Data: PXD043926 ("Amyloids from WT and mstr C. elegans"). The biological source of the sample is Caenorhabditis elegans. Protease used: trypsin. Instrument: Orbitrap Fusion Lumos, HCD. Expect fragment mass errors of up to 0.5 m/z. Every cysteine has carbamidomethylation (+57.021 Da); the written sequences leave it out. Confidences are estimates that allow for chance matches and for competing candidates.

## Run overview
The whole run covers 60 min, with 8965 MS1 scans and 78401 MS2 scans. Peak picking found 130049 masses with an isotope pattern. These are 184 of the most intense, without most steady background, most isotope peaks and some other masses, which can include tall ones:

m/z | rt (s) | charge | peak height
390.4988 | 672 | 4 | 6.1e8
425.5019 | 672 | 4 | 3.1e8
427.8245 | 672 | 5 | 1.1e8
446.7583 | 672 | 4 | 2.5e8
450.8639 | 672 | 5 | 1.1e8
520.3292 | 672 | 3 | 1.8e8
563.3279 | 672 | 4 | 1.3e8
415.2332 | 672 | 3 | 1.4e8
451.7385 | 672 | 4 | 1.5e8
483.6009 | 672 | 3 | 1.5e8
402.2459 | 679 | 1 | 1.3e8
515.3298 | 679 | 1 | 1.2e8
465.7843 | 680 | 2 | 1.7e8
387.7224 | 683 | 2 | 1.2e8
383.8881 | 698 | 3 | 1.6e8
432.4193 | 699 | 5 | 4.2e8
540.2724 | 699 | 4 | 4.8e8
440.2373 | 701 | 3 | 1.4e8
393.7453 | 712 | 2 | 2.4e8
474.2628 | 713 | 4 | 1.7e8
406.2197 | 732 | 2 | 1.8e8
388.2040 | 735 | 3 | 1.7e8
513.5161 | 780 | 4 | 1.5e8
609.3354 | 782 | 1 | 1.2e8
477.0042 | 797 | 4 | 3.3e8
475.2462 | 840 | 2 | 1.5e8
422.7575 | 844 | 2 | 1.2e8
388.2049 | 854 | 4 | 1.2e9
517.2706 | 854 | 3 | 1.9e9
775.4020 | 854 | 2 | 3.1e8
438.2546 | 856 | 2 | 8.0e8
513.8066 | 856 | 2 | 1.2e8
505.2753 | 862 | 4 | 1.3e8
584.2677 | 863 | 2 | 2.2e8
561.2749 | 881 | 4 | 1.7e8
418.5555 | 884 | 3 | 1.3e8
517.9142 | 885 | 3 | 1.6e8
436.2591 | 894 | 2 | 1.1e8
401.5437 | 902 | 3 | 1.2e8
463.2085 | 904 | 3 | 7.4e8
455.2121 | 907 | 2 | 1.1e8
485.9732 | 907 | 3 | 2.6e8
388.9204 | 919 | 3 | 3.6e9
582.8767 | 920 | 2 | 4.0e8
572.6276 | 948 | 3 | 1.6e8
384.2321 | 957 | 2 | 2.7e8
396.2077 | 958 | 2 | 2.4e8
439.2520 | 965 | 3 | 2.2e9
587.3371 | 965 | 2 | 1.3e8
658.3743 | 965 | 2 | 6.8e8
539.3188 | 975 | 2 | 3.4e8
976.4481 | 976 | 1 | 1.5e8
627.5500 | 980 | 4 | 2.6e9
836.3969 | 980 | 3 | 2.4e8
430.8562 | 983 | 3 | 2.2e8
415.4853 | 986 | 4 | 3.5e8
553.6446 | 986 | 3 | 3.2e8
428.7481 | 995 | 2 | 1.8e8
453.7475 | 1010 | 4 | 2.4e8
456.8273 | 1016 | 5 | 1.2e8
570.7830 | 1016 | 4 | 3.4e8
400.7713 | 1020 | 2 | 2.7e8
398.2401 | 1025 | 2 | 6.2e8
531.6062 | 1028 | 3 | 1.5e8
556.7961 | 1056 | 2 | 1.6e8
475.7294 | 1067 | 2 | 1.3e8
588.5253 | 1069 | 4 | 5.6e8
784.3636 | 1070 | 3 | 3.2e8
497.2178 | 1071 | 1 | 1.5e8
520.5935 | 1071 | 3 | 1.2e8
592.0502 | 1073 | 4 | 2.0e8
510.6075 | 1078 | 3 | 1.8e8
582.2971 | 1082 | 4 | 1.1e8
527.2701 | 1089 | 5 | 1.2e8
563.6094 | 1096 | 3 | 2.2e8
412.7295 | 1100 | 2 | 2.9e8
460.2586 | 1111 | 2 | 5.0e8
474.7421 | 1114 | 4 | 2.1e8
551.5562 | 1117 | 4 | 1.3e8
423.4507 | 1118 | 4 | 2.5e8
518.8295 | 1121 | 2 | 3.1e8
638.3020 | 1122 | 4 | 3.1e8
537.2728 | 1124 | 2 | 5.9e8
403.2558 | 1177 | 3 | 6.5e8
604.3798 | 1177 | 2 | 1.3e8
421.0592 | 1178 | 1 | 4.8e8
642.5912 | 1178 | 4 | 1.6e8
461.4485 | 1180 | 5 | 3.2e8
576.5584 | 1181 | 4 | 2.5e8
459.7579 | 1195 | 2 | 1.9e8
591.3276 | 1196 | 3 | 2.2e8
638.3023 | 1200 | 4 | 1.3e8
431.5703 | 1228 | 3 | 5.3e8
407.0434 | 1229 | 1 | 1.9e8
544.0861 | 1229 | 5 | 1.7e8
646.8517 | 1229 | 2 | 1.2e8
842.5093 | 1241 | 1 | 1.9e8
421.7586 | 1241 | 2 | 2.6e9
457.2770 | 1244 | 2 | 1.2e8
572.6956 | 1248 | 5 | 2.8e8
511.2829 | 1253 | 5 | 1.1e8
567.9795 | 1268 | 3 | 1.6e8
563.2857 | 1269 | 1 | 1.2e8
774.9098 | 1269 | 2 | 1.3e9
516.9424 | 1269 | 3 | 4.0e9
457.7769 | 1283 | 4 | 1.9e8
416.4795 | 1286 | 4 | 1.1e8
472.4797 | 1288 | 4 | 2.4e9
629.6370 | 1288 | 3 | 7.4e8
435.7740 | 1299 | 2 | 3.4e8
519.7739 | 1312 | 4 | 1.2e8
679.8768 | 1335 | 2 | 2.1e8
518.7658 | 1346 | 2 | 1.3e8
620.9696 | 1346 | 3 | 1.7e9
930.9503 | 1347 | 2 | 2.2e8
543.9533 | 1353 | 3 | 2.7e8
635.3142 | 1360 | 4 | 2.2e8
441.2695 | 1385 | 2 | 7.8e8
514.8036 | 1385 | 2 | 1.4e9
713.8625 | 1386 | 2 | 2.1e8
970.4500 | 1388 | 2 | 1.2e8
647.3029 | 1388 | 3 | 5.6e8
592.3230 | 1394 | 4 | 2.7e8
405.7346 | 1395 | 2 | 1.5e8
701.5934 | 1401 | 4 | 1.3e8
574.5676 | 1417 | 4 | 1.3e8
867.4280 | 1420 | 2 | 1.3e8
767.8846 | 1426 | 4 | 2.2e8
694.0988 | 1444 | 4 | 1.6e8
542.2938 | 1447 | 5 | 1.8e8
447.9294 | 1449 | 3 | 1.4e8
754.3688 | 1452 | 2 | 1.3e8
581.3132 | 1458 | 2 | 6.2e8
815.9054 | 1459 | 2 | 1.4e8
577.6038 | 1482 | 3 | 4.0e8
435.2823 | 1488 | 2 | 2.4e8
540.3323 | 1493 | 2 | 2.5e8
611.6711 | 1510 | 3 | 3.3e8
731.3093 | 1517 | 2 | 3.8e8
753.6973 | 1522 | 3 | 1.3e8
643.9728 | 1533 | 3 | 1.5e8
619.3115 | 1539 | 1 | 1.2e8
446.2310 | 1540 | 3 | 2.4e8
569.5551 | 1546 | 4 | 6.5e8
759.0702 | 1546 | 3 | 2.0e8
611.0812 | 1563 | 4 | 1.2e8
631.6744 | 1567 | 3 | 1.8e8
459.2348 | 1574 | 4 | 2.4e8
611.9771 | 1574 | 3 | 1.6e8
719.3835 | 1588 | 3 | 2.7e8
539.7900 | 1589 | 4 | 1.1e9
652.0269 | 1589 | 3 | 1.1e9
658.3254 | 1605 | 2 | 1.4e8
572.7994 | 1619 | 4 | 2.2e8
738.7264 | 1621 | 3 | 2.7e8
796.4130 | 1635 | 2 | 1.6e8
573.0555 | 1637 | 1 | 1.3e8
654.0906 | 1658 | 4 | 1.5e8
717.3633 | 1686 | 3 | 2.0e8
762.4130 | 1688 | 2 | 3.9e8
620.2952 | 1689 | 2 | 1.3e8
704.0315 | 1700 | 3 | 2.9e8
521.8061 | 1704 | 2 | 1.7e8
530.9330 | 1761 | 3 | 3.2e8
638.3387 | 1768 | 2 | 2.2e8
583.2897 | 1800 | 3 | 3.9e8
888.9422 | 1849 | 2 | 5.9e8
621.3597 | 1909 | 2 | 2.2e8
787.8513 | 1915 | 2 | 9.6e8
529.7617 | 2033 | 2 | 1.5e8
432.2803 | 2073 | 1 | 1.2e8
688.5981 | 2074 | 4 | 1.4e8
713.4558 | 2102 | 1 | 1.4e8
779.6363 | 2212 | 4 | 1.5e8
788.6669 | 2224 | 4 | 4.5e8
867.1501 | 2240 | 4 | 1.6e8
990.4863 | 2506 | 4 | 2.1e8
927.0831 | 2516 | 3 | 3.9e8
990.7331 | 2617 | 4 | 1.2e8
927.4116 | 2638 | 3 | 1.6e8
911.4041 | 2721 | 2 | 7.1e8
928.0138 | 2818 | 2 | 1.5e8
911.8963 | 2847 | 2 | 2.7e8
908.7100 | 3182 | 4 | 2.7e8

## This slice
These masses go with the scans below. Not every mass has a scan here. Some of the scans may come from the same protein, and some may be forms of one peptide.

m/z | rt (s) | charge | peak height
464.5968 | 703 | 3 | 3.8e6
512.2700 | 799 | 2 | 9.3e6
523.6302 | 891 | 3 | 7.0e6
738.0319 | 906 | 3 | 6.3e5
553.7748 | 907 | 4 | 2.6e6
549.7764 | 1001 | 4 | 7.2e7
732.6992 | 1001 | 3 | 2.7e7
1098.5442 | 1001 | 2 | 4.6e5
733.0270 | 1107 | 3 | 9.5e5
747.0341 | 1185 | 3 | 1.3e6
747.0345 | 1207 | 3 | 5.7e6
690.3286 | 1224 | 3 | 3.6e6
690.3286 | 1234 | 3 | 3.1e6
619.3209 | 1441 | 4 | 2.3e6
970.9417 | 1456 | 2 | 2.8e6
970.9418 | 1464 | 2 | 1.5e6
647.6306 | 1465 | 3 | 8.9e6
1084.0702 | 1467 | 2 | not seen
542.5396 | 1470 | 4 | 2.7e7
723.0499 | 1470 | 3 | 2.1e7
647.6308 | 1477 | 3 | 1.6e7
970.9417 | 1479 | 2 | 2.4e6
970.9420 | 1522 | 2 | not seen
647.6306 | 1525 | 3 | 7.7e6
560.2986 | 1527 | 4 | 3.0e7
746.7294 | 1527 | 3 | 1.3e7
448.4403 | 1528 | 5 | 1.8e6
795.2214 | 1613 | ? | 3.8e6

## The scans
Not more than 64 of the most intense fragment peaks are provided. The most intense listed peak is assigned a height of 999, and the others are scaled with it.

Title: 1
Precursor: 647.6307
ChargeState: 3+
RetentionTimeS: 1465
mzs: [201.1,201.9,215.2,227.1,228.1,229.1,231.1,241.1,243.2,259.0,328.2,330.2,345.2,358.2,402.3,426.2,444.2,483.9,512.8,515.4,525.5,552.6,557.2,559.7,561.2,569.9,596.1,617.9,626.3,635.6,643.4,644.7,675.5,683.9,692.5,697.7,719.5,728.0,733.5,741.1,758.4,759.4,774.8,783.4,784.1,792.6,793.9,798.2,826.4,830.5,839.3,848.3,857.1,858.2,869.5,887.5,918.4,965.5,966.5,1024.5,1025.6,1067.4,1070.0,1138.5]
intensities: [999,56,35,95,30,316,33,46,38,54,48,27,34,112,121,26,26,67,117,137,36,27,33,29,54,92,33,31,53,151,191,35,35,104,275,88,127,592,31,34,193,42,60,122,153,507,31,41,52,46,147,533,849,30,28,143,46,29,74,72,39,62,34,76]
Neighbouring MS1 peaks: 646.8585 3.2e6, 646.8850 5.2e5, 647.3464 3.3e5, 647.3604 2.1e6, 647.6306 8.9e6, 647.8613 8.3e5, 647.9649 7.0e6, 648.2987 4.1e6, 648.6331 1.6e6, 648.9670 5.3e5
What each peak is: 345.2: y3 | 402.3: y4 | 515.4: y5 | 643.4: y6 | 758.4: y7 | 887.5: y8 | 444.2: y8(2+) | 1024.5: y9 | 512.8: y9(2+) | 569.9: y10(2+) | 635.6: y11(2+) | 692.5: y12(2+) | 728.0: y13(2+) | 792.6: y14(2+) | 857.1: y15(2+) | 229.1: b2 | 358.2: b3 | 328.2: y3-NH3 | 869.5: y8-H2O | 783.4: y14-H2O(2+) | 201.1: a2 | 330.2: a3 | 759.4: y7 M+1 | 1025.6: y9 M+1
Possible sequences: {"DLEEANMNHEN[Deamidated]QLGGLR": 0.85}
Source protein: Myosin-4 (unc-54, P02566)

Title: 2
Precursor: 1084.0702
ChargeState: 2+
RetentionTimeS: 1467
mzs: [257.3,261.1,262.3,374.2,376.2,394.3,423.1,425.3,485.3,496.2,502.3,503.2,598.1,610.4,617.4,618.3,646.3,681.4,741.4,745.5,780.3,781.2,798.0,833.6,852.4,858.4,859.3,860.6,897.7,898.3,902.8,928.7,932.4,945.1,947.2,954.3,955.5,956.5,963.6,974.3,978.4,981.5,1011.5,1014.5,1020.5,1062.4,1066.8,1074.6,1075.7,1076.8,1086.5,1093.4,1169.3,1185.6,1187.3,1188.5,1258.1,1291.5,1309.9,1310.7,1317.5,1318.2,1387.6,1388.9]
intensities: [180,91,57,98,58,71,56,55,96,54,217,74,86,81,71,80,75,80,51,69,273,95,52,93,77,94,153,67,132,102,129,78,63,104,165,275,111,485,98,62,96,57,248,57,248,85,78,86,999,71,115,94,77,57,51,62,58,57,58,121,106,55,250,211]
What each peak is: 261.1: y2 | 374.2: y3 | 502.3: y4 | 617.4: y5 | 858.4: y7 | 1387.6: y12 | 1020.5: y18(2+) | 257.3: b2 | 394.3: b3 | 610.4: b5 | 681.4: b6 | 780.3: b7 | 1093.4: b10 | 833.6: b15(2+) | 485.3: y4-NH3 | 376.2: b3-H2O | 1291.5: b12-H2O | 956.5: y17(2+) or y8-NH3 | 503.2: y4 M+1 | 781.2: b7 M+1
Possible sequences: {"KKHTDAVAELTDQLDQLNK": 0.99}
Source protein: Myosin-4 (unc-54, P02566)

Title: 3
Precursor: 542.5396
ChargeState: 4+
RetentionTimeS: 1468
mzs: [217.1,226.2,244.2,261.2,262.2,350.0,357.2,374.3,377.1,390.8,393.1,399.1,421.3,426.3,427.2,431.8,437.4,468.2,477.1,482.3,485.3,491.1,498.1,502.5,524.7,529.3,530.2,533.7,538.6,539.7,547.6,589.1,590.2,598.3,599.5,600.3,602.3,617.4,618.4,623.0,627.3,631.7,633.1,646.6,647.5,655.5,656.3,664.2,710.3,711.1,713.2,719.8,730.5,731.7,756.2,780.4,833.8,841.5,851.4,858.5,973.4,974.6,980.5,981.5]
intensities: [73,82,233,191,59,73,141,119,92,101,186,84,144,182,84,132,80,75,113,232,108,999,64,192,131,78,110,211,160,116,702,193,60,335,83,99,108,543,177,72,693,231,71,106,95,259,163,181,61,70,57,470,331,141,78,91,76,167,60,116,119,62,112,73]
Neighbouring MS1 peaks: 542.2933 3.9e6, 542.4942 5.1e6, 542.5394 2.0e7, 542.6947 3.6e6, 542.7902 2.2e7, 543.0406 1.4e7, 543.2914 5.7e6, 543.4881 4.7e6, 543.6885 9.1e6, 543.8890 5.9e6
The same neutral mass as scan 2, at another charge and at about the same time. Recurring here: scan 2's b7, y2, y3, y4, y5 and y7.
What each peak is: 261.2: y2 | 374.3: y3 | 502.5: y4 | 617.4: y5 | 730.5: y6 | 858.5: y7 | 973.4: y8 | 780.4: b7 | 390.8: b7(2+) | 851.4: b8 | 426.3: b8(2+) | 980.5: b9 | 491.1: b9(2+) | 547.6: b10(2+) | 598.3: b11(2+) | 655.5: b12(2+) | 719.8: b13(2+) | 244.2: y2-NH3 | 485.3: y4-NH3 | 600.3: y5-NH3 | 841.5: y7-NH3 | 589.1: b11-H2O(2+) | 646.6: b12-H2O(2+) | 618.4: y5 M+1 | 981.5: b9 M+1
Possible sequences: {"KKHTDAVAELTDQLDQLNK": 0.99}
Source protein: Myosin-4 (unc-54, P02566)

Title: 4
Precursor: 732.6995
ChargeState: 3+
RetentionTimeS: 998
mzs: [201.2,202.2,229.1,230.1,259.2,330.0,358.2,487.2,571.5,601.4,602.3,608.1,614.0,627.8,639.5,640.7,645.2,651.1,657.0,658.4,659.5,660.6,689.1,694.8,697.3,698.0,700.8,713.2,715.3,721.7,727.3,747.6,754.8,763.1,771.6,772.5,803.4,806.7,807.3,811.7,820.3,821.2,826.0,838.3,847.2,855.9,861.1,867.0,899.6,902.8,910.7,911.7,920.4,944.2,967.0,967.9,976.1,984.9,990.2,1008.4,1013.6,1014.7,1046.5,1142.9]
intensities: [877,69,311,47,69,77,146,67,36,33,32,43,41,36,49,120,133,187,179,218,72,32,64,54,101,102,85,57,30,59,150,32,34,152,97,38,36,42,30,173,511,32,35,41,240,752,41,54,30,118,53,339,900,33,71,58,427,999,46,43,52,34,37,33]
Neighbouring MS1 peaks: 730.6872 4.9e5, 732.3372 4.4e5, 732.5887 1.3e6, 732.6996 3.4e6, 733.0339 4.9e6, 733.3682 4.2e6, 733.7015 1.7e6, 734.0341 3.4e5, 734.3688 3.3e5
Compared with scan 1, the neutral mass is about 255.21 Da heavier. Shared peaks include scan 1's b2 and b3. Shifted by that mass, divided by the ion's charge: that scan's y7 to 1013.6 (y9 here), y8 to 1142.9 (y10 here), y10(2+) to 697.3 (y12(2+) here), y11(2+) to 763.1 (y13(2+) here), y12(2+) to 820.3 (y14(2+) here).
What each peak is: 601.4: y5 | 658.4: y6 | 771.6: y7 | 899.6: y8 | 1013.6: y9 | 1142.9: y10 | 697.3: y12(2+) | 763.1: y13(2+) | 820.3: y14(2+) | 855.9: y15(2+) | 920.4: y16(2+) | 984.9: y17(2+) | 657.0: y17(3+) | 229.1: b2 | 358.2: b3 | 487.2: b4 | 803.4: b7 | 713.2: b12(2+) | 201.2: a2 | 659.5: y6 M+1 | 772.5: y7 M+1 | 1014.7: y9 M+1
Possible sequences: {"DLEEANMNHENQLGGLRKK": 0.99}
Source protein: Myosin-4 (unc-54, P02566)

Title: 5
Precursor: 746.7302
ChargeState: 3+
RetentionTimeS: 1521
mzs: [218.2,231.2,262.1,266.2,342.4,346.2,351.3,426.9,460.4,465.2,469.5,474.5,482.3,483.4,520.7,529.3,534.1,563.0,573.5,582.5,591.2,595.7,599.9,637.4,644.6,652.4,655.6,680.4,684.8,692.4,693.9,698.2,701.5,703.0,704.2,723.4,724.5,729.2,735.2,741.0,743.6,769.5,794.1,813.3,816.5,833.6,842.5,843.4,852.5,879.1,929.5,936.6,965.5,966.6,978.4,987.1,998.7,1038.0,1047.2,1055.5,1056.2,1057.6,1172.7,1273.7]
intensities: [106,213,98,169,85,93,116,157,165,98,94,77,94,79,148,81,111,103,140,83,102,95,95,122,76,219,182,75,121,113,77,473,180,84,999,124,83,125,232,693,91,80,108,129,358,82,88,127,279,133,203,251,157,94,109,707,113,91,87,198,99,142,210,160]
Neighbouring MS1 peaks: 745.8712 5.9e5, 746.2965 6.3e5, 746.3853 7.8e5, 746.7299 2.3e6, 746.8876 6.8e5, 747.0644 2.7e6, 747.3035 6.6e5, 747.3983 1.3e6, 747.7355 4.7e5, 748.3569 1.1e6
What each peak is: 218.2: y2 | 346.2: y3 | 460.4: y4 | 573.5: y5 | 701.5: y6 | 351.3: y6(2+) | 816.5: y7 | 929.5: y8 | 1057.6: y9 | 1172.7: y10 | 1273.7: y11 | 637.4: y11(2+) | 693.9: y12(2+) | 794.1: y14(2+) | 843.4: y15(2+) | 563.0: y15(3+) | 879.1: y16(2+) | 936.6: y17(2+) | 987.1: y18(2+) | 1055.5: y19(2+) | 704.2: y19(3+) | 266.2: b2 | 482.3: b4 | 652.4: b6 | 723.4: b7 | 852.5: b8 | 426.9: b8(2+) | 965.5: b9 | 534.1: b10(2+) | 591.2: b11(2+) | 655.6: b12(2+) | 769.5: b14(2+) | 833.6: b15(2+) | 698.2: b19(3+) | 474.5: b9-H2O(2+) | 582.5: b11-H2O(2+) | 703.0: b13-H2O(2+) | 741.0: parent-H2O(3+) | 966.6: b9 M+1
Possible sequences: {"KHTDAVAELTDQLDQLNKAK": 0.99}
Source protein: Myosin-4 (unc-54, P02566)

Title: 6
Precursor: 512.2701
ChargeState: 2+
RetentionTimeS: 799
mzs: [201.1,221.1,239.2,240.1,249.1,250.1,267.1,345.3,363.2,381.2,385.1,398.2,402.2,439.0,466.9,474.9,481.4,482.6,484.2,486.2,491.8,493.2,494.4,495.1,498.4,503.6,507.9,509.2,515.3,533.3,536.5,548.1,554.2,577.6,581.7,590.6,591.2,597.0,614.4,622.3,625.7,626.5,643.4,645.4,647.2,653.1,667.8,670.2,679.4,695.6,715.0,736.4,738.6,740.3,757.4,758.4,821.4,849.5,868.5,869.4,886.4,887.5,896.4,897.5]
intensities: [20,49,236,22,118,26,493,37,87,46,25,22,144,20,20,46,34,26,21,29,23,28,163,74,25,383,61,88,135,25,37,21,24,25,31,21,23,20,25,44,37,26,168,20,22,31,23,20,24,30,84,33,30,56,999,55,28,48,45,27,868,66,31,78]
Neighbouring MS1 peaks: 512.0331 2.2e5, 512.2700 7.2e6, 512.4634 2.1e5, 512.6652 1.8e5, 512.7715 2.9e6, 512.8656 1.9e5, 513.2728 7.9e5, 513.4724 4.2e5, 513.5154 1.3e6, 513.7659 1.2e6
Compared with scan 1, this peptide measures about 917.34 Da lighter. Shared peaks include scan 1's y3, y4, y5 and y6.
What each peak is: 345.3: y3 | 402.2: y4 | 515.3: y5 | 643.4: y6 | 757.4: y7 | 886.4: y8 | 267.1: b2 | 381.2: b3 | 509.2: b4 | 622.3: b5 | 679.4: b6 | 736.4: b7 | 849.5: b8 | 498.4: y5-NH3 | 868.5: y8-H2O | 249.1: b2-H2O | 363.2: b3-H2O | 239.2: a2 | 503.6: parent-H2O(2+) | 758.4: y7 M+1 | 887.5: y8 M+1
Possible sequences: {"HENQLGGLR": 0.99}
Source protein: Myosin-4 (unc-54, P02566)

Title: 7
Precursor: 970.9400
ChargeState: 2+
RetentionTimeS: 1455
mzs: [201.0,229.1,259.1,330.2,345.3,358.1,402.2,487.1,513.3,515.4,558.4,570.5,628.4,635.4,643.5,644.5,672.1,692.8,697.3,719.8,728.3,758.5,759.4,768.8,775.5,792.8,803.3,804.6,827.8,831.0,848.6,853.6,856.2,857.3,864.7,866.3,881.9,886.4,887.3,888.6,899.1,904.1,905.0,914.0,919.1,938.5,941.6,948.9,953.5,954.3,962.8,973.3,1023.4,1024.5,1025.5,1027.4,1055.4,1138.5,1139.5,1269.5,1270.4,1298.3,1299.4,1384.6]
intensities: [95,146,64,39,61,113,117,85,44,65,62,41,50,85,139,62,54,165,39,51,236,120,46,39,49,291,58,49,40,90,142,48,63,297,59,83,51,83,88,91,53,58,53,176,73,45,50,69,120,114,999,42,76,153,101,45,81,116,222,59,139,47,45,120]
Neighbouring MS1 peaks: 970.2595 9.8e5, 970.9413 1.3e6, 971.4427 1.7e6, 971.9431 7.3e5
Same neutral mass as scan 1, at another charge and at about the same time. The peaks in common include that scan's y6, y7, y8, y9, y11(2+), y12(2+), y13(2+) and y15(2+).
What each peak is: 345.3: y3 | 402.2: y4 | 515.4: y5 | 643.5: y6 | 758.5: y7 | 887.3: y8 | 1024.5: y9 | 1138.5: y10 | 1269.5: y11 | 635.4: y11(2+) | 692.8: y12(2+) | 728.3: y13(2+) | 857.3: y15(2+) | 229.1: b2 | 358.1: b3 | 487.1: b4 | 672.1: b6 | 803.3: b7 | 1298.3: b11 | 201.0: a2 | 330.2: a3 | 962.8: parent-NH3(2+) | 644.5: y6 M+1 | 759.4: y7 M+1 | 1025.5: y9 M+1 | 1299.4: b11 M+1
Possible sequences: {"DLEEANMNHEN[Deamidated]QLGGLR": 0.90}
Source protein: Myosin-4 (unc-54, P02566)

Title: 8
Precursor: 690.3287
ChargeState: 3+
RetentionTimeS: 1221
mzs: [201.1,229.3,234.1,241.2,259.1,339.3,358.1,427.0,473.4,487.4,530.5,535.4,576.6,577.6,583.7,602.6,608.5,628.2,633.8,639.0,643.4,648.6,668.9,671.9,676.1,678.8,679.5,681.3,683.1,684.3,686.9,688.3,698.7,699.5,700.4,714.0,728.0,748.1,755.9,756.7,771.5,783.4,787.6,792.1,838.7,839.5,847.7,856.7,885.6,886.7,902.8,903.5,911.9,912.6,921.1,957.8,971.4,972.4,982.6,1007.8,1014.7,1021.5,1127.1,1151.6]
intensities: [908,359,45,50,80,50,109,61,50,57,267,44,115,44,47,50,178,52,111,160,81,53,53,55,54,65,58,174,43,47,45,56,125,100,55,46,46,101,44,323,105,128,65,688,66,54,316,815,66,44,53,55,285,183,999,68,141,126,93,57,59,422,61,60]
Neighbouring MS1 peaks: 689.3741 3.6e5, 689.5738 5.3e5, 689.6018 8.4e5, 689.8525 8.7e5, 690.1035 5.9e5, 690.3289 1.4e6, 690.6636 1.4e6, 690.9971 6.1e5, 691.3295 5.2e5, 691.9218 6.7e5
Against scan 1, the neutral mass is about 128.09 Da heavier. Recurring here: that scan's b2 and b3. Shifted by that mass, divided by the ion's charge: that scan's y3 to 473.4 (y4 here), y4 to 530.5 (y5 here), y5 to 643.4 (y6 here), y6 to 771.5 (y7 here), y9(2+) to 576.6 (y10(2+) here).
What each peak is: 473.4: y4 | 530.5: y5 | 643.4: y6 | 771.5: y7 | 885.6: y8 | 1014.7: y9 | 1151.6: y10 | 576.6: y10(2+) | 633.8: y11(2+) | 756.7: y13(2+) | 792.1: y14(2+) | 856.7: y15(2+) | 921.1: y16(2+) | 229.3: b2 | 358.1: b3 | 487.4: b4 | 714.0: b12(2+) | 847.7: y15-H2O(2+) | 911.9: y16-H2O(2+) | 201.1: a2 | 886.7: y8 M+1
Possible sequences: {"DLEEANMN[Deamidated]HENQLGGLRK": 0.60, "DLEEAN[Deamidated]MNHENQLGGLRK": 0.35}
These differ only in where the modification sits.
Source protein: Myosin-4 (unc-54, P02566)

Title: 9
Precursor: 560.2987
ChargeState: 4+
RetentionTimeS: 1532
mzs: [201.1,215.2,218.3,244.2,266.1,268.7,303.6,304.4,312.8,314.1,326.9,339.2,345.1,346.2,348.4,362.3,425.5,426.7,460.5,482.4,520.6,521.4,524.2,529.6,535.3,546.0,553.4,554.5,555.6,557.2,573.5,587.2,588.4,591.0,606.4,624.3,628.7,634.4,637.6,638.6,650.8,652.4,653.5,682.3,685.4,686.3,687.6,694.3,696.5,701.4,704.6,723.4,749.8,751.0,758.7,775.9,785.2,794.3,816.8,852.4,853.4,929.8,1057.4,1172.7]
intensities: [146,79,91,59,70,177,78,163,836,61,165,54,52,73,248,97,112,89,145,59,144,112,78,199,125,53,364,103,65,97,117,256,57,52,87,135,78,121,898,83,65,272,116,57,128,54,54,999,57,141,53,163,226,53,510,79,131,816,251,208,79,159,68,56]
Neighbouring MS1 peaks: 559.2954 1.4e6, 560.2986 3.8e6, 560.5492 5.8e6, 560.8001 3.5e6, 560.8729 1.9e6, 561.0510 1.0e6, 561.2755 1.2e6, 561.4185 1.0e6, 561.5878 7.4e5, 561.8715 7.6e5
The same neutral mass as scan 5, at another charge and at about the same time. The peaks in common include scan 5's y4, y5, y6, y8, y10, y11(2+), y12(2+) and y14(2+).
What each peak is: 218.3: y2 | 346.2: y3 | 460.5: y4 | 573.5: y5 | 701.4: y6 | 929.8: y8 | 1172.7: y10 | 587.2: y10(2+) | 637.6: y11(2+) | 425.5: y11(3+) | 694.3: y12(2+) | 758.7: y13(2+) | 794.3: y14(2+) | 266.1: b2 | 482.4: b4 | 553.4: b5 | 652.4: b6 | 326.9: b6(2+) | 723.4: b7 | 362.3: b7(2+) | 852.4: b8 | 426.7: b8(2+) | 785.2: y14-H2O(2+) | 535.3: b5-H2O | 634.4: b6-H2O | 339.2: a3 | 554.5: b5 M+1 | 653.5: b6 M+1 | 853.4: b8 M+1
Possible sequences: {"KHTDAVAELTDQLDQLNKAK": 0.99}
Source protein: Myosin-4 (unc-54, P02566)

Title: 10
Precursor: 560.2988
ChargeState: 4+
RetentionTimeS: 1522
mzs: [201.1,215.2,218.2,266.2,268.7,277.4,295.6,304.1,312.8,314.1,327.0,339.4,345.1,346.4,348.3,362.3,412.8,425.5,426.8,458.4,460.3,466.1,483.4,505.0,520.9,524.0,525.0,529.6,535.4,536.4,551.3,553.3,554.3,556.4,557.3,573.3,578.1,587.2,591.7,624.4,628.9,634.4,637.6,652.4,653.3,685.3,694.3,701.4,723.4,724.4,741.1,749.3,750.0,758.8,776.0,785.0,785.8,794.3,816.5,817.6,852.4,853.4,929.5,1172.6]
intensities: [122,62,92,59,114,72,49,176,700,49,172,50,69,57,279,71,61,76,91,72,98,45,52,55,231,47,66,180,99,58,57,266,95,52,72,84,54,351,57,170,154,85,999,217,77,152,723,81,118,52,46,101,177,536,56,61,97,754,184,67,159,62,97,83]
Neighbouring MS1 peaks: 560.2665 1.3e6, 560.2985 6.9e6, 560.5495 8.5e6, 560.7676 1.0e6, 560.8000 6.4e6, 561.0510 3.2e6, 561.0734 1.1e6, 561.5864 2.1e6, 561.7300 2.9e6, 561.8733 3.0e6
The same precursor as scan 9 and at about the same time. Recurring here: scan 9's y6, y8, y10, y10(2+), y11(2+), y12(2+), y13(2+) and y14(2+).
What each peak is: 218.2: y2 | 460.3: y4 | 573.3: y5 | 701.4: y6 | 816.5: y7 | 929.5: y8 | 1172.6: y10 | 587.2: y10(2+) | 637.6: y11(2+) | 694.3: y12(2+) | 758.8: y13(2+) | 794.3: y14(2+) | 266.2: b2 | 553.3: b5 | 277.4: b5(2+) | 652.4: b6 | 327.0: b6(2+) | 723.4: b7 | 362.3: b7(2+) | 852.4: b8 | 426.8: b8(2+) | 483.4: b9(2+) | 201.1: y2-NH3 | 785.0: y14-H2O(2+) | 634.4: b6-H2O | 529.6: y14(3+) or y9(2+) | 554.3: b5 M+1 | 653.3: b6 M+1 | 724.4: b7 M+1 | 817.6: y7 M+1 | 853.4: b8 M+1
Possible sequences: {"KHTDAVAELTDQLDQLNKAK": 0.99}
Source protein: Myosin-4 (unc-54, P02566)

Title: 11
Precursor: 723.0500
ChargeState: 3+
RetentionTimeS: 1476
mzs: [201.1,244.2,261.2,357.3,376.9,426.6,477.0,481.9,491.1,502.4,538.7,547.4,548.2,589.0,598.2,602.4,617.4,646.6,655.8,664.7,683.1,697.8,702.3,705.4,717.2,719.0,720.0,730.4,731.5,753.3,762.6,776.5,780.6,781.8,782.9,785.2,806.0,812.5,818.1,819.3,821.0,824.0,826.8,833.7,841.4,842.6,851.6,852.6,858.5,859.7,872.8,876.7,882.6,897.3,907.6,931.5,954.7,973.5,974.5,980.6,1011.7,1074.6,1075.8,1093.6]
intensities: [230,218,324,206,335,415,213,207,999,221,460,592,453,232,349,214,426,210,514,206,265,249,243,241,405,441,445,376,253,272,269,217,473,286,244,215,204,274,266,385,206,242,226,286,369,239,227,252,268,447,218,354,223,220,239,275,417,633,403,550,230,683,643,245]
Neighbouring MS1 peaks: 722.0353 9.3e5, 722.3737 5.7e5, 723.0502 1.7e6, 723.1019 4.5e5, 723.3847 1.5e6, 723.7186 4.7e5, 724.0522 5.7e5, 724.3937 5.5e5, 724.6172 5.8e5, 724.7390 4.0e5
Same neutral mass as scan 3, at another charge and at about the same time. Recurring here: scan 3's b11(2+), b12(2+), y2, y4, y5, y6, y7 and y8.
What each peak is: 261.2: y2 | 502.4: y4 | 617.4: y5 | 730.4: y6 | 858.5: y7 | 973.5: y8 | 1074.6: y9 | 780.6: b7 | 851.6: b8 | 426.6: b8(2+) | 980.6: b9 | 491.1: b9(2+) | 1093.6: b10 | 547.4: b10(2+) | 598.2: b11(2+) | 655.8: b12(2+) | 833.7: b15(2+) | 244.2: y2-NH3 | 357.3: y3-NH3 | 481.9: b9-H2O(2+) | 589.0: b11-H2O(2+) | 646.6: b12-H2O(2+) | 717.2: parent-H2O(3+) | 974.5: y8 M+1
Possible sequences: {"KKHTDAVAELTDQLDQLNK": 0.99}
Source protein: Myosin-4 (unc-54, P02566)

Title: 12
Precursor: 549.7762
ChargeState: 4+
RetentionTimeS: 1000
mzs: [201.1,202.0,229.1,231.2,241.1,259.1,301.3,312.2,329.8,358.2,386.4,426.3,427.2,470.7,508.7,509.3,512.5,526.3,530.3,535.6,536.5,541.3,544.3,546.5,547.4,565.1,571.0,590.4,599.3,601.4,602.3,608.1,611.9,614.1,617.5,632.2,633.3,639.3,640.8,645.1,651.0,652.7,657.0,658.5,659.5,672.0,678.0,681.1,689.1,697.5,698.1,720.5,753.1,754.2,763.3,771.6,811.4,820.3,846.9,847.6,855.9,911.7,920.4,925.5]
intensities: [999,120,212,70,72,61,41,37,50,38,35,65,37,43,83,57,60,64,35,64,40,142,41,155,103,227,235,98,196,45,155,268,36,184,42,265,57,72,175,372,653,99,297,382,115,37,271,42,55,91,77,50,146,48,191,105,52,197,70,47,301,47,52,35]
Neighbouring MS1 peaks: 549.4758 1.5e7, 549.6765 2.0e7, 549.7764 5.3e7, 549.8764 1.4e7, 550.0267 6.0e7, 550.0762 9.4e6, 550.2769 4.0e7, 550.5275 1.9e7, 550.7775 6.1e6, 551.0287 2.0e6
The same neutral mass as scan 4, at another charge and at about the same time. The peaks in common include scan 4's y5, y6, y7, y12(2+), y13(2+), y14(2+), y15(2+) and y17(3+).
What each peak is: 544.3: y4 | 601.4: y5 | 658.5: y6 | 771.6: y7 | 697.5: y12(2+) | 763.3: y13(2+) | 820.3: y14(2+) | 855.9: y15(2+) | 571.0: y15(3+) | 614.1: y16(3+) | 657.0: y17(3+) | 229.1: b2 | 358.2: b3 | 201.1: a2 | 659.5: y6 M+1
Possible sequences: {"DLEEANMNHENQLGGLRKK": 0.99}
Source protein: Myosin-4 (unc-54, P02566)

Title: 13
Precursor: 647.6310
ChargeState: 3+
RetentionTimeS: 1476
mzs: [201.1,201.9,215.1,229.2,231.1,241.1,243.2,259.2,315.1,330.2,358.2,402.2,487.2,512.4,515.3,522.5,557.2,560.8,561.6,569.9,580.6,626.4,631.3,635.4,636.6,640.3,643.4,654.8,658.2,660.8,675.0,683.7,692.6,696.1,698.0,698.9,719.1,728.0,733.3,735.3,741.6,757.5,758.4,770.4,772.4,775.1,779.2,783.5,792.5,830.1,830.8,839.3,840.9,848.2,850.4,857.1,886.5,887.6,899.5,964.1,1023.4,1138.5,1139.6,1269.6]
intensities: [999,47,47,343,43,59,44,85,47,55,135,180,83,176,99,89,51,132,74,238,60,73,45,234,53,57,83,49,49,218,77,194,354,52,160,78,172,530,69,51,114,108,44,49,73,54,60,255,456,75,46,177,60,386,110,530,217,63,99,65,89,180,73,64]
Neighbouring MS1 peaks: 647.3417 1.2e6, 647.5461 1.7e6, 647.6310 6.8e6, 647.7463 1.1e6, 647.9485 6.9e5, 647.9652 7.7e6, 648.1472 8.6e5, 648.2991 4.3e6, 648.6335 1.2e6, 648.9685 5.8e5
Same precursor as scan 1 and at about the same time. A modification may sit on another residue here, which would move the fragments between the two sites. The peaks in common include scan 1's y6, y9(2+), y10(2+), y11(2+), y12(2+), y13(2+), y14(2+) and y15(2+).
What each peak is: 402.2: y4 | 515.3: y5 | 643.4: y6 | 757.5: y7 | 886.5: y8 | 1023.4: y9 | 512.4: y9(2+) | 1138.5: y10 | 569.9: y10(2+) | 1269.6: y11 | 635.4: y11(2+) | 692.6: y12(2+) | 728.0: y13(2+) | 792.5: y14(2+) | 857.1: y15(2+) | 229.2: b2 | 358.2: b3 | 487.2: b4 | 770.4: b13(2+) | 560.8: y10-H2O(2+) | 783.5: y14-H2O(2+) | 201.1: a2 | 330.2: a3 | 758.4: y7 M+1 | 887.6: y8 M+1 | 1139.6: y10 M+1
Possible sequences: {"DLEEANMN[Deamidated]HENQLGGLR": 0.85, "DLEEANMNHEN[Deamidated]QLGGLR": 0.15}
These differ only in where the modification sits.
Source protein: Myosin-4 (unc-54, P02566)

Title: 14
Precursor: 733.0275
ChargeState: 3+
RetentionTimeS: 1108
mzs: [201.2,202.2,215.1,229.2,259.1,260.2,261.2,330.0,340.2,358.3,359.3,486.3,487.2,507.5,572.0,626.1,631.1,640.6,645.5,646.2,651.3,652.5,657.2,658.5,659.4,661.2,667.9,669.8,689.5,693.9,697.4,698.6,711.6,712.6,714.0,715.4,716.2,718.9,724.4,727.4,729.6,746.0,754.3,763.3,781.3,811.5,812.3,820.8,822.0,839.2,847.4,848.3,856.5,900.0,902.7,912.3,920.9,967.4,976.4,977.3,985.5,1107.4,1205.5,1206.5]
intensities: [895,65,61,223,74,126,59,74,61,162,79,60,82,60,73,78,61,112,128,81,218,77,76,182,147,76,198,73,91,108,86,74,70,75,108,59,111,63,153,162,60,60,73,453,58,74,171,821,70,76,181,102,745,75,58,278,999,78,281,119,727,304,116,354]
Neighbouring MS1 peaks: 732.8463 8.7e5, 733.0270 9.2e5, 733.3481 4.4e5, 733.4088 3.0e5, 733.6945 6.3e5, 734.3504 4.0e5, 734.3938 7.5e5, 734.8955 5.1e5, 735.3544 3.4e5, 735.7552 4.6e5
What each peak is: 658.5: y6 | 330.0: y6(2+) | 507.5: y9(2+) | 572.0: y10(2+) | 697.4: y12(2+) | 763.3: y13(2+) | 820.8: y14(2+) | 920.9: y16(2+) | 657.2: y17(3+) | 229.2: b2 | 358.3: b3 | 487.2: b4 | 714.0: b12(2+) | 811.5: y14-H2O(2+) | 340.2: b3-H2O | 201.2: a2 | 727.4: parent-H2O(3+)
Possible sequences: {"DLEEAN[Deamidated]MNHENQLGGLRKK": 0.45, "DLEEANMN[Deamidated]HENQLGGLRKK": 0.30, "DLEEANMNHEN[Deamidated]QLGGLRKK": 0.15}
These differ only in where the modification sits.
Source protein: Myosin-4 (unc-54, P02566)

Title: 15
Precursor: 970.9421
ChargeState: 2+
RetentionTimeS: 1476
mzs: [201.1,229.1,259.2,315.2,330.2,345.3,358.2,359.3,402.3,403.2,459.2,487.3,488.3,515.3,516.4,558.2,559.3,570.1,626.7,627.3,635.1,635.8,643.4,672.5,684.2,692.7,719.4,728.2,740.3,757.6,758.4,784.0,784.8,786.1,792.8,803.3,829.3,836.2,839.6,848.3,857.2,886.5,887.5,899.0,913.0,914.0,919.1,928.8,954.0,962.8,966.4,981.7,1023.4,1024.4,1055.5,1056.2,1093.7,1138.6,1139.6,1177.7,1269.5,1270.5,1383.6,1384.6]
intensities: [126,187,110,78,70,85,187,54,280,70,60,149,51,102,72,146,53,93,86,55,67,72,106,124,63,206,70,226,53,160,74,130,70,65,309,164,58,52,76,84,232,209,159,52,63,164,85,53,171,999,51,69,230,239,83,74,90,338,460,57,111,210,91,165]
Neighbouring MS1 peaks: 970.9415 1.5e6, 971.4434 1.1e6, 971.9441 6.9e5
Same neutral mass as scan 1, in a different charge state and at about the same time. A modification may sit on another residue here, which would move the fragments between the two sites. The peaks in common include scan 1's y4, y5, y6, y10(2+), y12(2+), y13(2+), y14(2+) and y15(2+).
What each peak is: 345.3: y3 | 402.3: y4 | 515.3: y5 | 643.4: y6 | 757.6: y7 | 886.5: y8 | 1023.4: y9 | 1138.6: y10 | 570.1: y10(2+) | 1269.5: y11 | 1383.6: y12 | 692.7: y12(2+) | 728.2: y13(2+) | 792.8: y14(2+) | 857.2: y15(2+) | 229.1: b2 | 358.2: b3 | 487.3: b4 | 558.2: b5 | 672.5: b6 | 803.3: b7 | 1055.5: b9 | 786.1: b7-NH3 | 201.1: a2 | 330.2: a3 | 459.2: a4 | 1270.5: a11 | 962.8: parent-NH3(2+) | 359.3: b3 M+1 | 403.2: y4 M+1 | 488.3: b4 M+1 | 559.3: b5 M+1 | 758.4: y7 M+1
Possible sequences: {"DLEEANMN[Deamidated]HENQLGGLR": 0.70, "DLEEANMNHEN[Deamidated]QLGGLR": 0.20}
These differ only in where the modification sits.
Source protein: Myosin-4 (unc-54, P02566)

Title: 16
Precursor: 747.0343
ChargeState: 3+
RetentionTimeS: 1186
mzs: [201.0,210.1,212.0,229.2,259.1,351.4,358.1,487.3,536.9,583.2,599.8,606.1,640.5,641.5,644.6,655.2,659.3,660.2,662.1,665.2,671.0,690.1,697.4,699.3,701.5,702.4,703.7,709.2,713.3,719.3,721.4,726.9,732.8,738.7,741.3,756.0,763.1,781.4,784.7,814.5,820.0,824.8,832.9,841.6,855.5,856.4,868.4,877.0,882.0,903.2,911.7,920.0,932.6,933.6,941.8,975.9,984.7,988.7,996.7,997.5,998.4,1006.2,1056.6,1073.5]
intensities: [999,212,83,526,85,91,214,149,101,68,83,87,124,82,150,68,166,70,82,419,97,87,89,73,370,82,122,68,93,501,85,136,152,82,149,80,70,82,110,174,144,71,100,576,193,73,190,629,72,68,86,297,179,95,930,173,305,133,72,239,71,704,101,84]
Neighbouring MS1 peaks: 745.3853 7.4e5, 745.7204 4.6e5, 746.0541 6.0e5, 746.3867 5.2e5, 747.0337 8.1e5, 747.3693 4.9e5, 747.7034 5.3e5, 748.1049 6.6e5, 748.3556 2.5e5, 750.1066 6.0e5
Against scan 4, the neutral mass is about 43.00 Da heavier. The peaks in common include scan 4's b2, b3, b4 and b12(2+). Moved by the same mass, divided by the ion's charge: scan 4's y5 to 644.6, y6 to 701.5, y7 to 814.5, y9 to 1056.6, y12(2+) to 719.3.
What each peak is: 644.6: y5 | 701.5: y6 | 351.4: y6(2+) | 814.5: y7 | 1056.6: y9 | 662.1: y11(2+) | 719.3: y12(2+) | 784.7: y13(2+) | 841.6: y14(2+) | 877.0: y15(2+) | 941.8: y16(2+) | 1006.2: y17(2+) | 229.2: b2 | 358.1: b3 | 487.3: b4 | 713.3: b12(2+) | 932.6: y16-H2O(2+) | 655.2: b6-NH3 | 583.2: b10-H2O(2+) | 640.5: b11-H2O(2+) | 201.0: a2 | 741.3: parent-H2O(3+) | 702.4: y6 M+1
Possible sequences: {"DLEEANMNHENQLGGLRK[Carbamyl]K": 0.80}
Source protein: Myosin-4 (unc-54, P02566), if the peptide is right

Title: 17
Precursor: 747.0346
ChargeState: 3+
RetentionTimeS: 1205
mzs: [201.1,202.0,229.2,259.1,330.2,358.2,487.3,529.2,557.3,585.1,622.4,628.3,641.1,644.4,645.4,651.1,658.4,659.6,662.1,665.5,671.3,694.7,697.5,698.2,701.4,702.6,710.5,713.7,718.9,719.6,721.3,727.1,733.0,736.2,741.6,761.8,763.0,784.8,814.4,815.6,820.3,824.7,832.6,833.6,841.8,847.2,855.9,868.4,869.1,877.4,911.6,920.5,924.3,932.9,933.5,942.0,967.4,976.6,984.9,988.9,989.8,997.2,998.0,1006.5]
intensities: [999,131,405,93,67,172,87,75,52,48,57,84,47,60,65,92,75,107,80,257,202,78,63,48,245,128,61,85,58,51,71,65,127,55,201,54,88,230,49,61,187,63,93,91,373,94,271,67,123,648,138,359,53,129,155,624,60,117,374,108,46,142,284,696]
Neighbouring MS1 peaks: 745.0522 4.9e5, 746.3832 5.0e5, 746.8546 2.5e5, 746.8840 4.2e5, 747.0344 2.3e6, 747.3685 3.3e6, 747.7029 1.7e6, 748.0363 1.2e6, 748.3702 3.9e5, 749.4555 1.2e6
Compared with scan 4, the neutral mass is about 43.01 Da heavier. The peaks in common include scan 4's b2, b3 and b4. Moved by the same mass, divided by the ion's charge: scan 4's y5 to 644.4, y6 to 701.4, y7 to 814.4, y12(2+) to 718.9, y13(2+) to 784.8.
What each peak is: 644.4: y5 | 701.4: y6 | 814.4: y7 | 662.1: y11(2+) | 718.9: y12(2+) | 784.8: y13(2+) | 841.8: y14(2+) | 877.4: y15(2+) | 942.0: y16(2+) | 628.3: y16(3+) | 671.3: y17(3+) | 229.2: b2 | 358.2: b3 | 487.3: b4 | 713.7: b12(2+) | 832.6: y14-H2O(2+) | 997.2: y17-H2O(2+) | 201.1: a2 | 330.2: a3 | 702.6: y6 M+1
Possible sequences: {"DLEEANMNHENQLGGLRK[Carbamyl]K": 0.70, "DLEEANMNHENQLGGLRKK[Carbamyl]": 0.05}
These differ only in where the modification sits.
Source protein: Myosin-4 (unc-54, P02566), if the peptide is right

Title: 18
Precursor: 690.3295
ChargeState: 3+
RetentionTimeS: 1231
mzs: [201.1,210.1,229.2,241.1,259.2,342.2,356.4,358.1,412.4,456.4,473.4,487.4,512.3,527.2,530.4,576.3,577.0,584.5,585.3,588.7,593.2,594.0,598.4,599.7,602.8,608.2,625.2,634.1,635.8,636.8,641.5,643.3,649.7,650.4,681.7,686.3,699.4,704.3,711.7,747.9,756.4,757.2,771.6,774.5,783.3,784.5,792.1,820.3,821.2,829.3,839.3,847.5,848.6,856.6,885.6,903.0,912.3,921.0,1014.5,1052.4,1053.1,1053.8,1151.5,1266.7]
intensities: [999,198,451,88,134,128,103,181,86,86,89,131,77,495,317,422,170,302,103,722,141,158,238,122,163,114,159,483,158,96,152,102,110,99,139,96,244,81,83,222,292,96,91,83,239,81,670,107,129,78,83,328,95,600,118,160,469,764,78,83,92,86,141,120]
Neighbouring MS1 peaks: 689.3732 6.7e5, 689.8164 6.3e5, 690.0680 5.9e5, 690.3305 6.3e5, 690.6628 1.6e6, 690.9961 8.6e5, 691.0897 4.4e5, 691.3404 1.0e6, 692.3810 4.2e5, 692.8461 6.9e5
Against scan 13, this peptide measures about 128.10 Da heavier. The peaks in common include that scan's b2, b3 and b4. Moved by the same mass: that scan's y4 to 530.4 (y5 here), y5 to 643.3 (y6 here), y6 to 771.6 (y7 here), y7 to 885.6 (y8 here), y8 to 1014.5 (y9 here).
What each peak is: 473.4: y4 | 530.4: y5 | 643.3: y6 | 771.6: y7 | 885.6: y8 | 1014.5: y9 | 1151.5: y10 | 576.3: y10(2+) | 1266.7: y11 | 634.1: y11(2+) | 699.4: y12(2+) | 756.4: y13(2+) | 792.1: y14(2+) | 856.6: y15(2+) | 921.0: y16(2+) | 229.2: b2 | 358.1: b3 | 487.4: b4 | 649.7: b11(2+) | 456.4: y4-NH3 | 512.3: y5-H2O | 201.1: a2
Possible sequences: {"DLEEANMN[Deamidated]HENQLGGLRK": 0.98}
Source protein: Myosin-4 (unc-54, P02566)

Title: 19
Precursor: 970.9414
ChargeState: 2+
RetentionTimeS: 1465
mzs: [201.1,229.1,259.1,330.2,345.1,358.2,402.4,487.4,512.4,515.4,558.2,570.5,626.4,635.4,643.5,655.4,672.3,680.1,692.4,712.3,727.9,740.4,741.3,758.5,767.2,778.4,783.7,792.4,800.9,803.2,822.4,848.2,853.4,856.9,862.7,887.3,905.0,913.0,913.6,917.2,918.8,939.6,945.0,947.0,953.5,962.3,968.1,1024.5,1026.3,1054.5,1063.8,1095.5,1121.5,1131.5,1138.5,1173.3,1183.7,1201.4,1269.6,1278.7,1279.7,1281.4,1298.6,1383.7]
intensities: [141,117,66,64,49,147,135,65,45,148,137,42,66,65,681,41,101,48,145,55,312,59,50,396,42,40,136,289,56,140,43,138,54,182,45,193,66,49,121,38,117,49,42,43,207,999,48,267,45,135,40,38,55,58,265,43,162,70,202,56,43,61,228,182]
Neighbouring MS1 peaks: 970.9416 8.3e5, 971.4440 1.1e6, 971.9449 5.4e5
The same neutral mass as scan 1, at another charge and at about the same time. Shared peaks include scan 1's y7, y8, y9, y11(2+), y12(2+), y13(2+), y14(2+) and y15(2+).
What each peak is: 345.1: y3 | 402.4: y4 | 515.4: y5 | 643.5: y6 | 758.5: y7 | 887.3: y8 | 1024.5: y9 | 1138.5: y10 | 1269.6: y11 | 635.4: y11(2+) | 1383.7: y12 | 692.4: y12(2+) | 727.9: y13(2+) | 792.4: y14(2+) | 856.9: y15(2+) | 913.6: y16(2+) | 229.1: b2 | 358.2: b3 | 487.4: b4 | 558.2: b5 | 672.3: b6 | 803.2: b7 | 1054.5: b9 | 1183.7: b10 | 1298.6: b11 | 740.4: y7-H2O | 1121.5: y10-NH3 | 783.7: y14-H2O(2+) | 848.2: y15-H2O(2+) | 655.4: b6-NH3 | 1281.4: b11-NH3 | 201.1: a2 | 330.2: a3 | 962.3: parent-H2O(2+)
Possible sequences: {"DLEEANMNHEN[Deamidated]QLGGLR": 0.98}
Source protein: Myosin-4 (unc-54, P02566)

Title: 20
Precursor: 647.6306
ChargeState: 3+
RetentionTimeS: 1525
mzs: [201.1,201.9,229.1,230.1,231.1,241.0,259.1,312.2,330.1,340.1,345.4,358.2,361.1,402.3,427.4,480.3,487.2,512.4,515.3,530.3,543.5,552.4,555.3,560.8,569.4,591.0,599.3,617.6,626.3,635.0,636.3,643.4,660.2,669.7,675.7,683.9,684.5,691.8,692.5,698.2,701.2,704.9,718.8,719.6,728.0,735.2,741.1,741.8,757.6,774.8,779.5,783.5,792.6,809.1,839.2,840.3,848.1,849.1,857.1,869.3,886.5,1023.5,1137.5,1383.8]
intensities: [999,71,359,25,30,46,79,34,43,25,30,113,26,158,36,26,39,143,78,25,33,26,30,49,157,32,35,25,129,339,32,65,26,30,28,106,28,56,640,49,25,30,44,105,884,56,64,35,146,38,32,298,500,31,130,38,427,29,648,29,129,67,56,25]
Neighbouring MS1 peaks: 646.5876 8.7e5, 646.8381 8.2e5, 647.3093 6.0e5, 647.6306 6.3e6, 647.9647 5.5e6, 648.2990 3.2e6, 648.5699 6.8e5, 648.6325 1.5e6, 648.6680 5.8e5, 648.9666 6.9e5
Same precursor as scan 1. A modification may sit on another residue here, which would move the fragments between the two sites. The peaks in common include scan 1's y5, y6, y9(2+), y10(2+), y12(2+), y13(2+), y14(2+) and y15(2+).
What each peak is: 345.4: y3 | 402.3: y4 | 515.3: y5 | 643.4: y6 | 757.6: y7 | 886.5: y8 | 1023.5: y9 | 512.4: y9(2+) | 1137.5: y10 | 569.4: y10(2+) | 635.0: y11(2+) | 692.5: y12(2+) | 728.0: y13(2+) | 792.6: y14(2+) | 857.1: y15(2+) | 229.1: b2 | 358.2: b3 | 487.2: b4 | 719.6: y13-NH3(2+) | 783.5: y14-H2O(2+) | 848.1: y15-H2O(2+) | 340.1: b3-H2O | 201.1: a2 | 330.1: a3
Possible sequences: {"DLEEAN[Deamidated]MNHENQLGGLR": 0.90, "DLEEANMN[Deamidated]HENQLGGLR": 0.10}
These differ only in where the modification sits.
Source protein: Myosin-4 (unc-54, P02566)

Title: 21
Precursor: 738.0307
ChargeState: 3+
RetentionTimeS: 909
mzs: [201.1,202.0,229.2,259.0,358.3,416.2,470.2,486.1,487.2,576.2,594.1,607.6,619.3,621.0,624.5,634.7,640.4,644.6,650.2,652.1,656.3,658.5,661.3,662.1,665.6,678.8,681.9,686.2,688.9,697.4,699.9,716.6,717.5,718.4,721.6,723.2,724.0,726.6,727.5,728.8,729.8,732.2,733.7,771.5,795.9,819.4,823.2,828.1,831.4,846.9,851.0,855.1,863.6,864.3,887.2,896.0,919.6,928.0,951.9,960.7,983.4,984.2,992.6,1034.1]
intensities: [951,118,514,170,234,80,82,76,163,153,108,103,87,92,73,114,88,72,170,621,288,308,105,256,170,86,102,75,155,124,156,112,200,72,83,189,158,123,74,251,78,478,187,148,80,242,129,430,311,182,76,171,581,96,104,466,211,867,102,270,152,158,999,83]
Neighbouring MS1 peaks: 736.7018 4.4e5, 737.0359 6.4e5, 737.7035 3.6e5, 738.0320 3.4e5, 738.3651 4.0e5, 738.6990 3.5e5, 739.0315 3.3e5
Compared with scan 4, this peptide measures about 15.99 Da heavier. Recurring here: scan 4's b2, b3, b4, y6 and y12(2+). Shifted by that mass, divided by the ion's charge: that scan's b7 to 819.4, b12(2+) to 721.6, y14(2+) to 828.1, y15(2+) to 863.6, y16(2+) to 928.0.
What each peak is: 658.5: y6 | 697.4: y12(2+) | 828.1: y14(2+) | 863.6: y15(2+) | 576.2: y15(3+) | 928.0: y16(2+) | 619.3: y16(3+) | 992.6: y17(2+) | 229.2: b2 | 358.3: b3 | 487.2: b4 | 819.4: b7 | 721.6: b12(2+) | 960.7: b17-H2O(2+) | 201.1: a2 | 640.4: y11(2+) or y6-H2O | 732.2: parent-H2O(3+)
Possible sequences: {"DLEEANM[Oxidation]NHENQLGGLRKK": 0.90}
Source protein: Myosin-4 (unc-54, P02566)

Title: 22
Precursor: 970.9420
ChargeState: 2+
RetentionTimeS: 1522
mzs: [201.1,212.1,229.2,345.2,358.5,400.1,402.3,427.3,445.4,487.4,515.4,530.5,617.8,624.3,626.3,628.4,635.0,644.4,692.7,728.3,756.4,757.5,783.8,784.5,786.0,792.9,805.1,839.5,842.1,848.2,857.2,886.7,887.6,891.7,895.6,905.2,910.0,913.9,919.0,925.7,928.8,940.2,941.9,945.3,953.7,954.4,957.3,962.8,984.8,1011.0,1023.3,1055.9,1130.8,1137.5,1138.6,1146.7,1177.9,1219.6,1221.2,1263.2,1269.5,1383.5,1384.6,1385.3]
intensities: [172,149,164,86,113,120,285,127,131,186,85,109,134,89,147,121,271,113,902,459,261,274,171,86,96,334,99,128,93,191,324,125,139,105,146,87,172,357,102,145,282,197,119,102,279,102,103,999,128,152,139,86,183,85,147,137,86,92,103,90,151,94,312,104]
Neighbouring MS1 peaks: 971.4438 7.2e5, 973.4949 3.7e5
Same neutral mass as scan 20, in a different charge state and at about the same time. A modification may sit on another residue here, which would move the fragments between the two sites. Shared peaks include that scan's y4, y5, y7, y8, y12(2+), y13(2+), y14(2+) and y15(2+).
What each peak is: 345.2: y3 | 402.3: y4 | 515.4: y5 | 757.5: y7 | 886.7: y8 | 1138.6: y10 | 692.7: y12(2+) | 728.3: y13(2+) | 792.9: y14(2+) | 857.2: y15(2+) | 913.9: y16(2+) | 229.2: b2 | 487.4: b4 | 644.4: a6 | 962.8: parent-NH3(2+)
Possible sequences: {"DLEEANMN[Deamidated]HENQLGGLR": 0.85, "DLEEAN[Deamidated]MNHENQLGGLR": 0.10}
These differ only in where the modification sits.
Source protein: Myosin-4 (unc-54, P02566)

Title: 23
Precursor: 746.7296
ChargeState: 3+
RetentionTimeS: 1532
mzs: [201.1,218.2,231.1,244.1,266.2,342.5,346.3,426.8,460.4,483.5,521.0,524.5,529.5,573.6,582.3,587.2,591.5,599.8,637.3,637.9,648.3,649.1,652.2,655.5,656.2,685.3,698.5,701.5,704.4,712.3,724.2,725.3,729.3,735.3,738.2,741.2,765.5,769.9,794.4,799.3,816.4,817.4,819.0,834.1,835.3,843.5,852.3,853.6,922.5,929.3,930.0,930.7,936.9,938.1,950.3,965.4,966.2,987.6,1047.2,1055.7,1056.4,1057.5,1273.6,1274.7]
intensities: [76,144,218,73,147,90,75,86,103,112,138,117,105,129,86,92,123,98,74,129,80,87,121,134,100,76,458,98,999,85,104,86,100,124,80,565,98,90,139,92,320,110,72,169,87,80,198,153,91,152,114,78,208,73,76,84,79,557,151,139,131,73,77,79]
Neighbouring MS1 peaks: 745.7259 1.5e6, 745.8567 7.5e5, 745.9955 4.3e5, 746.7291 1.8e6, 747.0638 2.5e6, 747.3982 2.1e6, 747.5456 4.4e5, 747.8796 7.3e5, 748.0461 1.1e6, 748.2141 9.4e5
The same neutral mass as scan 10, in a different charge state and at about the same time. The peaks in common include that scan's y2, y4, y6, y7, y8, y10(2+), y11(2+) and y14(2+).
What each peak is: 218.2: y2 | 346.3: y3 | 460.4: y4 | 701.5: y6 | 816.4: y7 | 929.3: y8 | 587.2: y10(2+) | 1273.6: y11 | 637.3: y11(2+) | 794.4: y14(2+) | 843.5: y15(2+) | 936.9: y17(2+) | 1055.7: y19(2+) | 704.4: y19(3+) | 266.2: b2 | 652.2: b6 | 852.3: b8 | 426.8: b8(2+) | 965.4: b9 | 483.5: b9(2+) | 591.5: b11(2+) | 655.5: b12(2+) | 712.3: b13(2+) | 201.1: y2-NH3 | 582.3: b11-H2O(2+) | 529.5: y9(2+) or y14(3+) | 817.4: y7 M+1
Possible sequences: {"KHTDAVAELTDQLDQLNKAK": 0.99}
Source protein: Myosin-4 (unc-54, P02566)

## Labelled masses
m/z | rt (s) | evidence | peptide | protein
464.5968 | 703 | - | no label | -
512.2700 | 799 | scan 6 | HENQLGGLR | unc-54
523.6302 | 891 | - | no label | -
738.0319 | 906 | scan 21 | DLEEANM[Oxidation]NHENQLGGLRKK | unc-54
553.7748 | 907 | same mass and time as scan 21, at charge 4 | DLEEANM[Oxidation]NHENQLGGLRKK | unc-54
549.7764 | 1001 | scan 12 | DLEEANMNHENQLGGLRKK | unc-54
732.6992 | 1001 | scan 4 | DLEEANMNHENQLGGLRKK | unc-54
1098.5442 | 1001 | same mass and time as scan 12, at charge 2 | DLEEANMNHENQLGGLRKK | unc-54
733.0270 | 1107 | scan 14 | DLEEAN[Deamidated]MNHENQLGGLRKK (site uncertain) | unc-54
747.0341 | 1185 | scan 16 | DLEEANMNHENQLGGLRK[Carbamyl]K (uncertain) | unc-54, if the peptide is right
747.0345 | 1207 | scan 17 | DLEEANMNHENQLGGLRK[Carbamyl]K (uncertain) | unc-54, if the peptide is right
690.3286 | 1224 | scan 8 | DLEEANMN[Deamidated]HENQLGGLRK (site uncertain) | unc-54
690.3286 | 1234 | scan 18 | DLEEANMN[Deamidated]HENQLGGLRK | unc-54
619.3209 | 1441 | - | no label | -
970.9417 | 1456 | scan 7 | DLEEANMNHEN[Deamidated]QLGGLR | unc-54
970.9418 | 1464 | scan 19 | DLEEANMNHEN[Deamidated]QLGGLR | unc-54
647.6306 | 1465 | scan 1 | DLEEANMNHEN[Deamidated]QLGGLR | unc-54
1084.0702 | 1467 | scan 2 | KKHTDAVAELTDQLDQLNK | unc-54
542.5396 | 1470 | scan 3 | KKHTDAVAELTDQLDQLNK | unc-54
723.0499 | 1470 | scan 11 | KKHTDAVAELTDQLDQLNK | unc-54
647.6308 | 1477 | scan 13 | DLEEANMN[Deamidated]HENQLGGLR (site uncertain) | unc-54
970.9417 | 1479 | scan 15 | DLEEANMN[Deamidated]HENQLGGLR (site uncertain) | unc-54
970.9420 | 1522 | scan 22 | DLEEANMN[Deamidated]HENQLGGLR (site uncertain) | unc-54
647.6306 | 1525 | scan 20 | DLEEAN[Deamidated]MNHENQLGGLR (site uncertain) | unc-54
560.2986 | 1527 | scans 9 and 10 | KHTDAVAELTDQLDQLNKAK | unc-54
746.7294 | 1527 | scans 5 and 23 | KHTDAVAELTDQLDQLNKAK | unc-54
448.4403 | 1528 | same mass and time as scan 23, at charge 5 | KHTDAVAELTDQLDQLNKAK | unc-54
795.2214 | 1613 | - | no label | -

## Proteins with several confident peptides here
- Scans 1, 2, 3, 4, 5, 6, 7, 8, 9, 10, 11, 12, 13, 14, 15, 18, 19, 20, 21, 22 and 23: 6 peptides of Myosin-4 (unc-54, P02566). These scans cover residues 1186-1223 of its 1963 residues. Scans 16 and 17 may belong here too.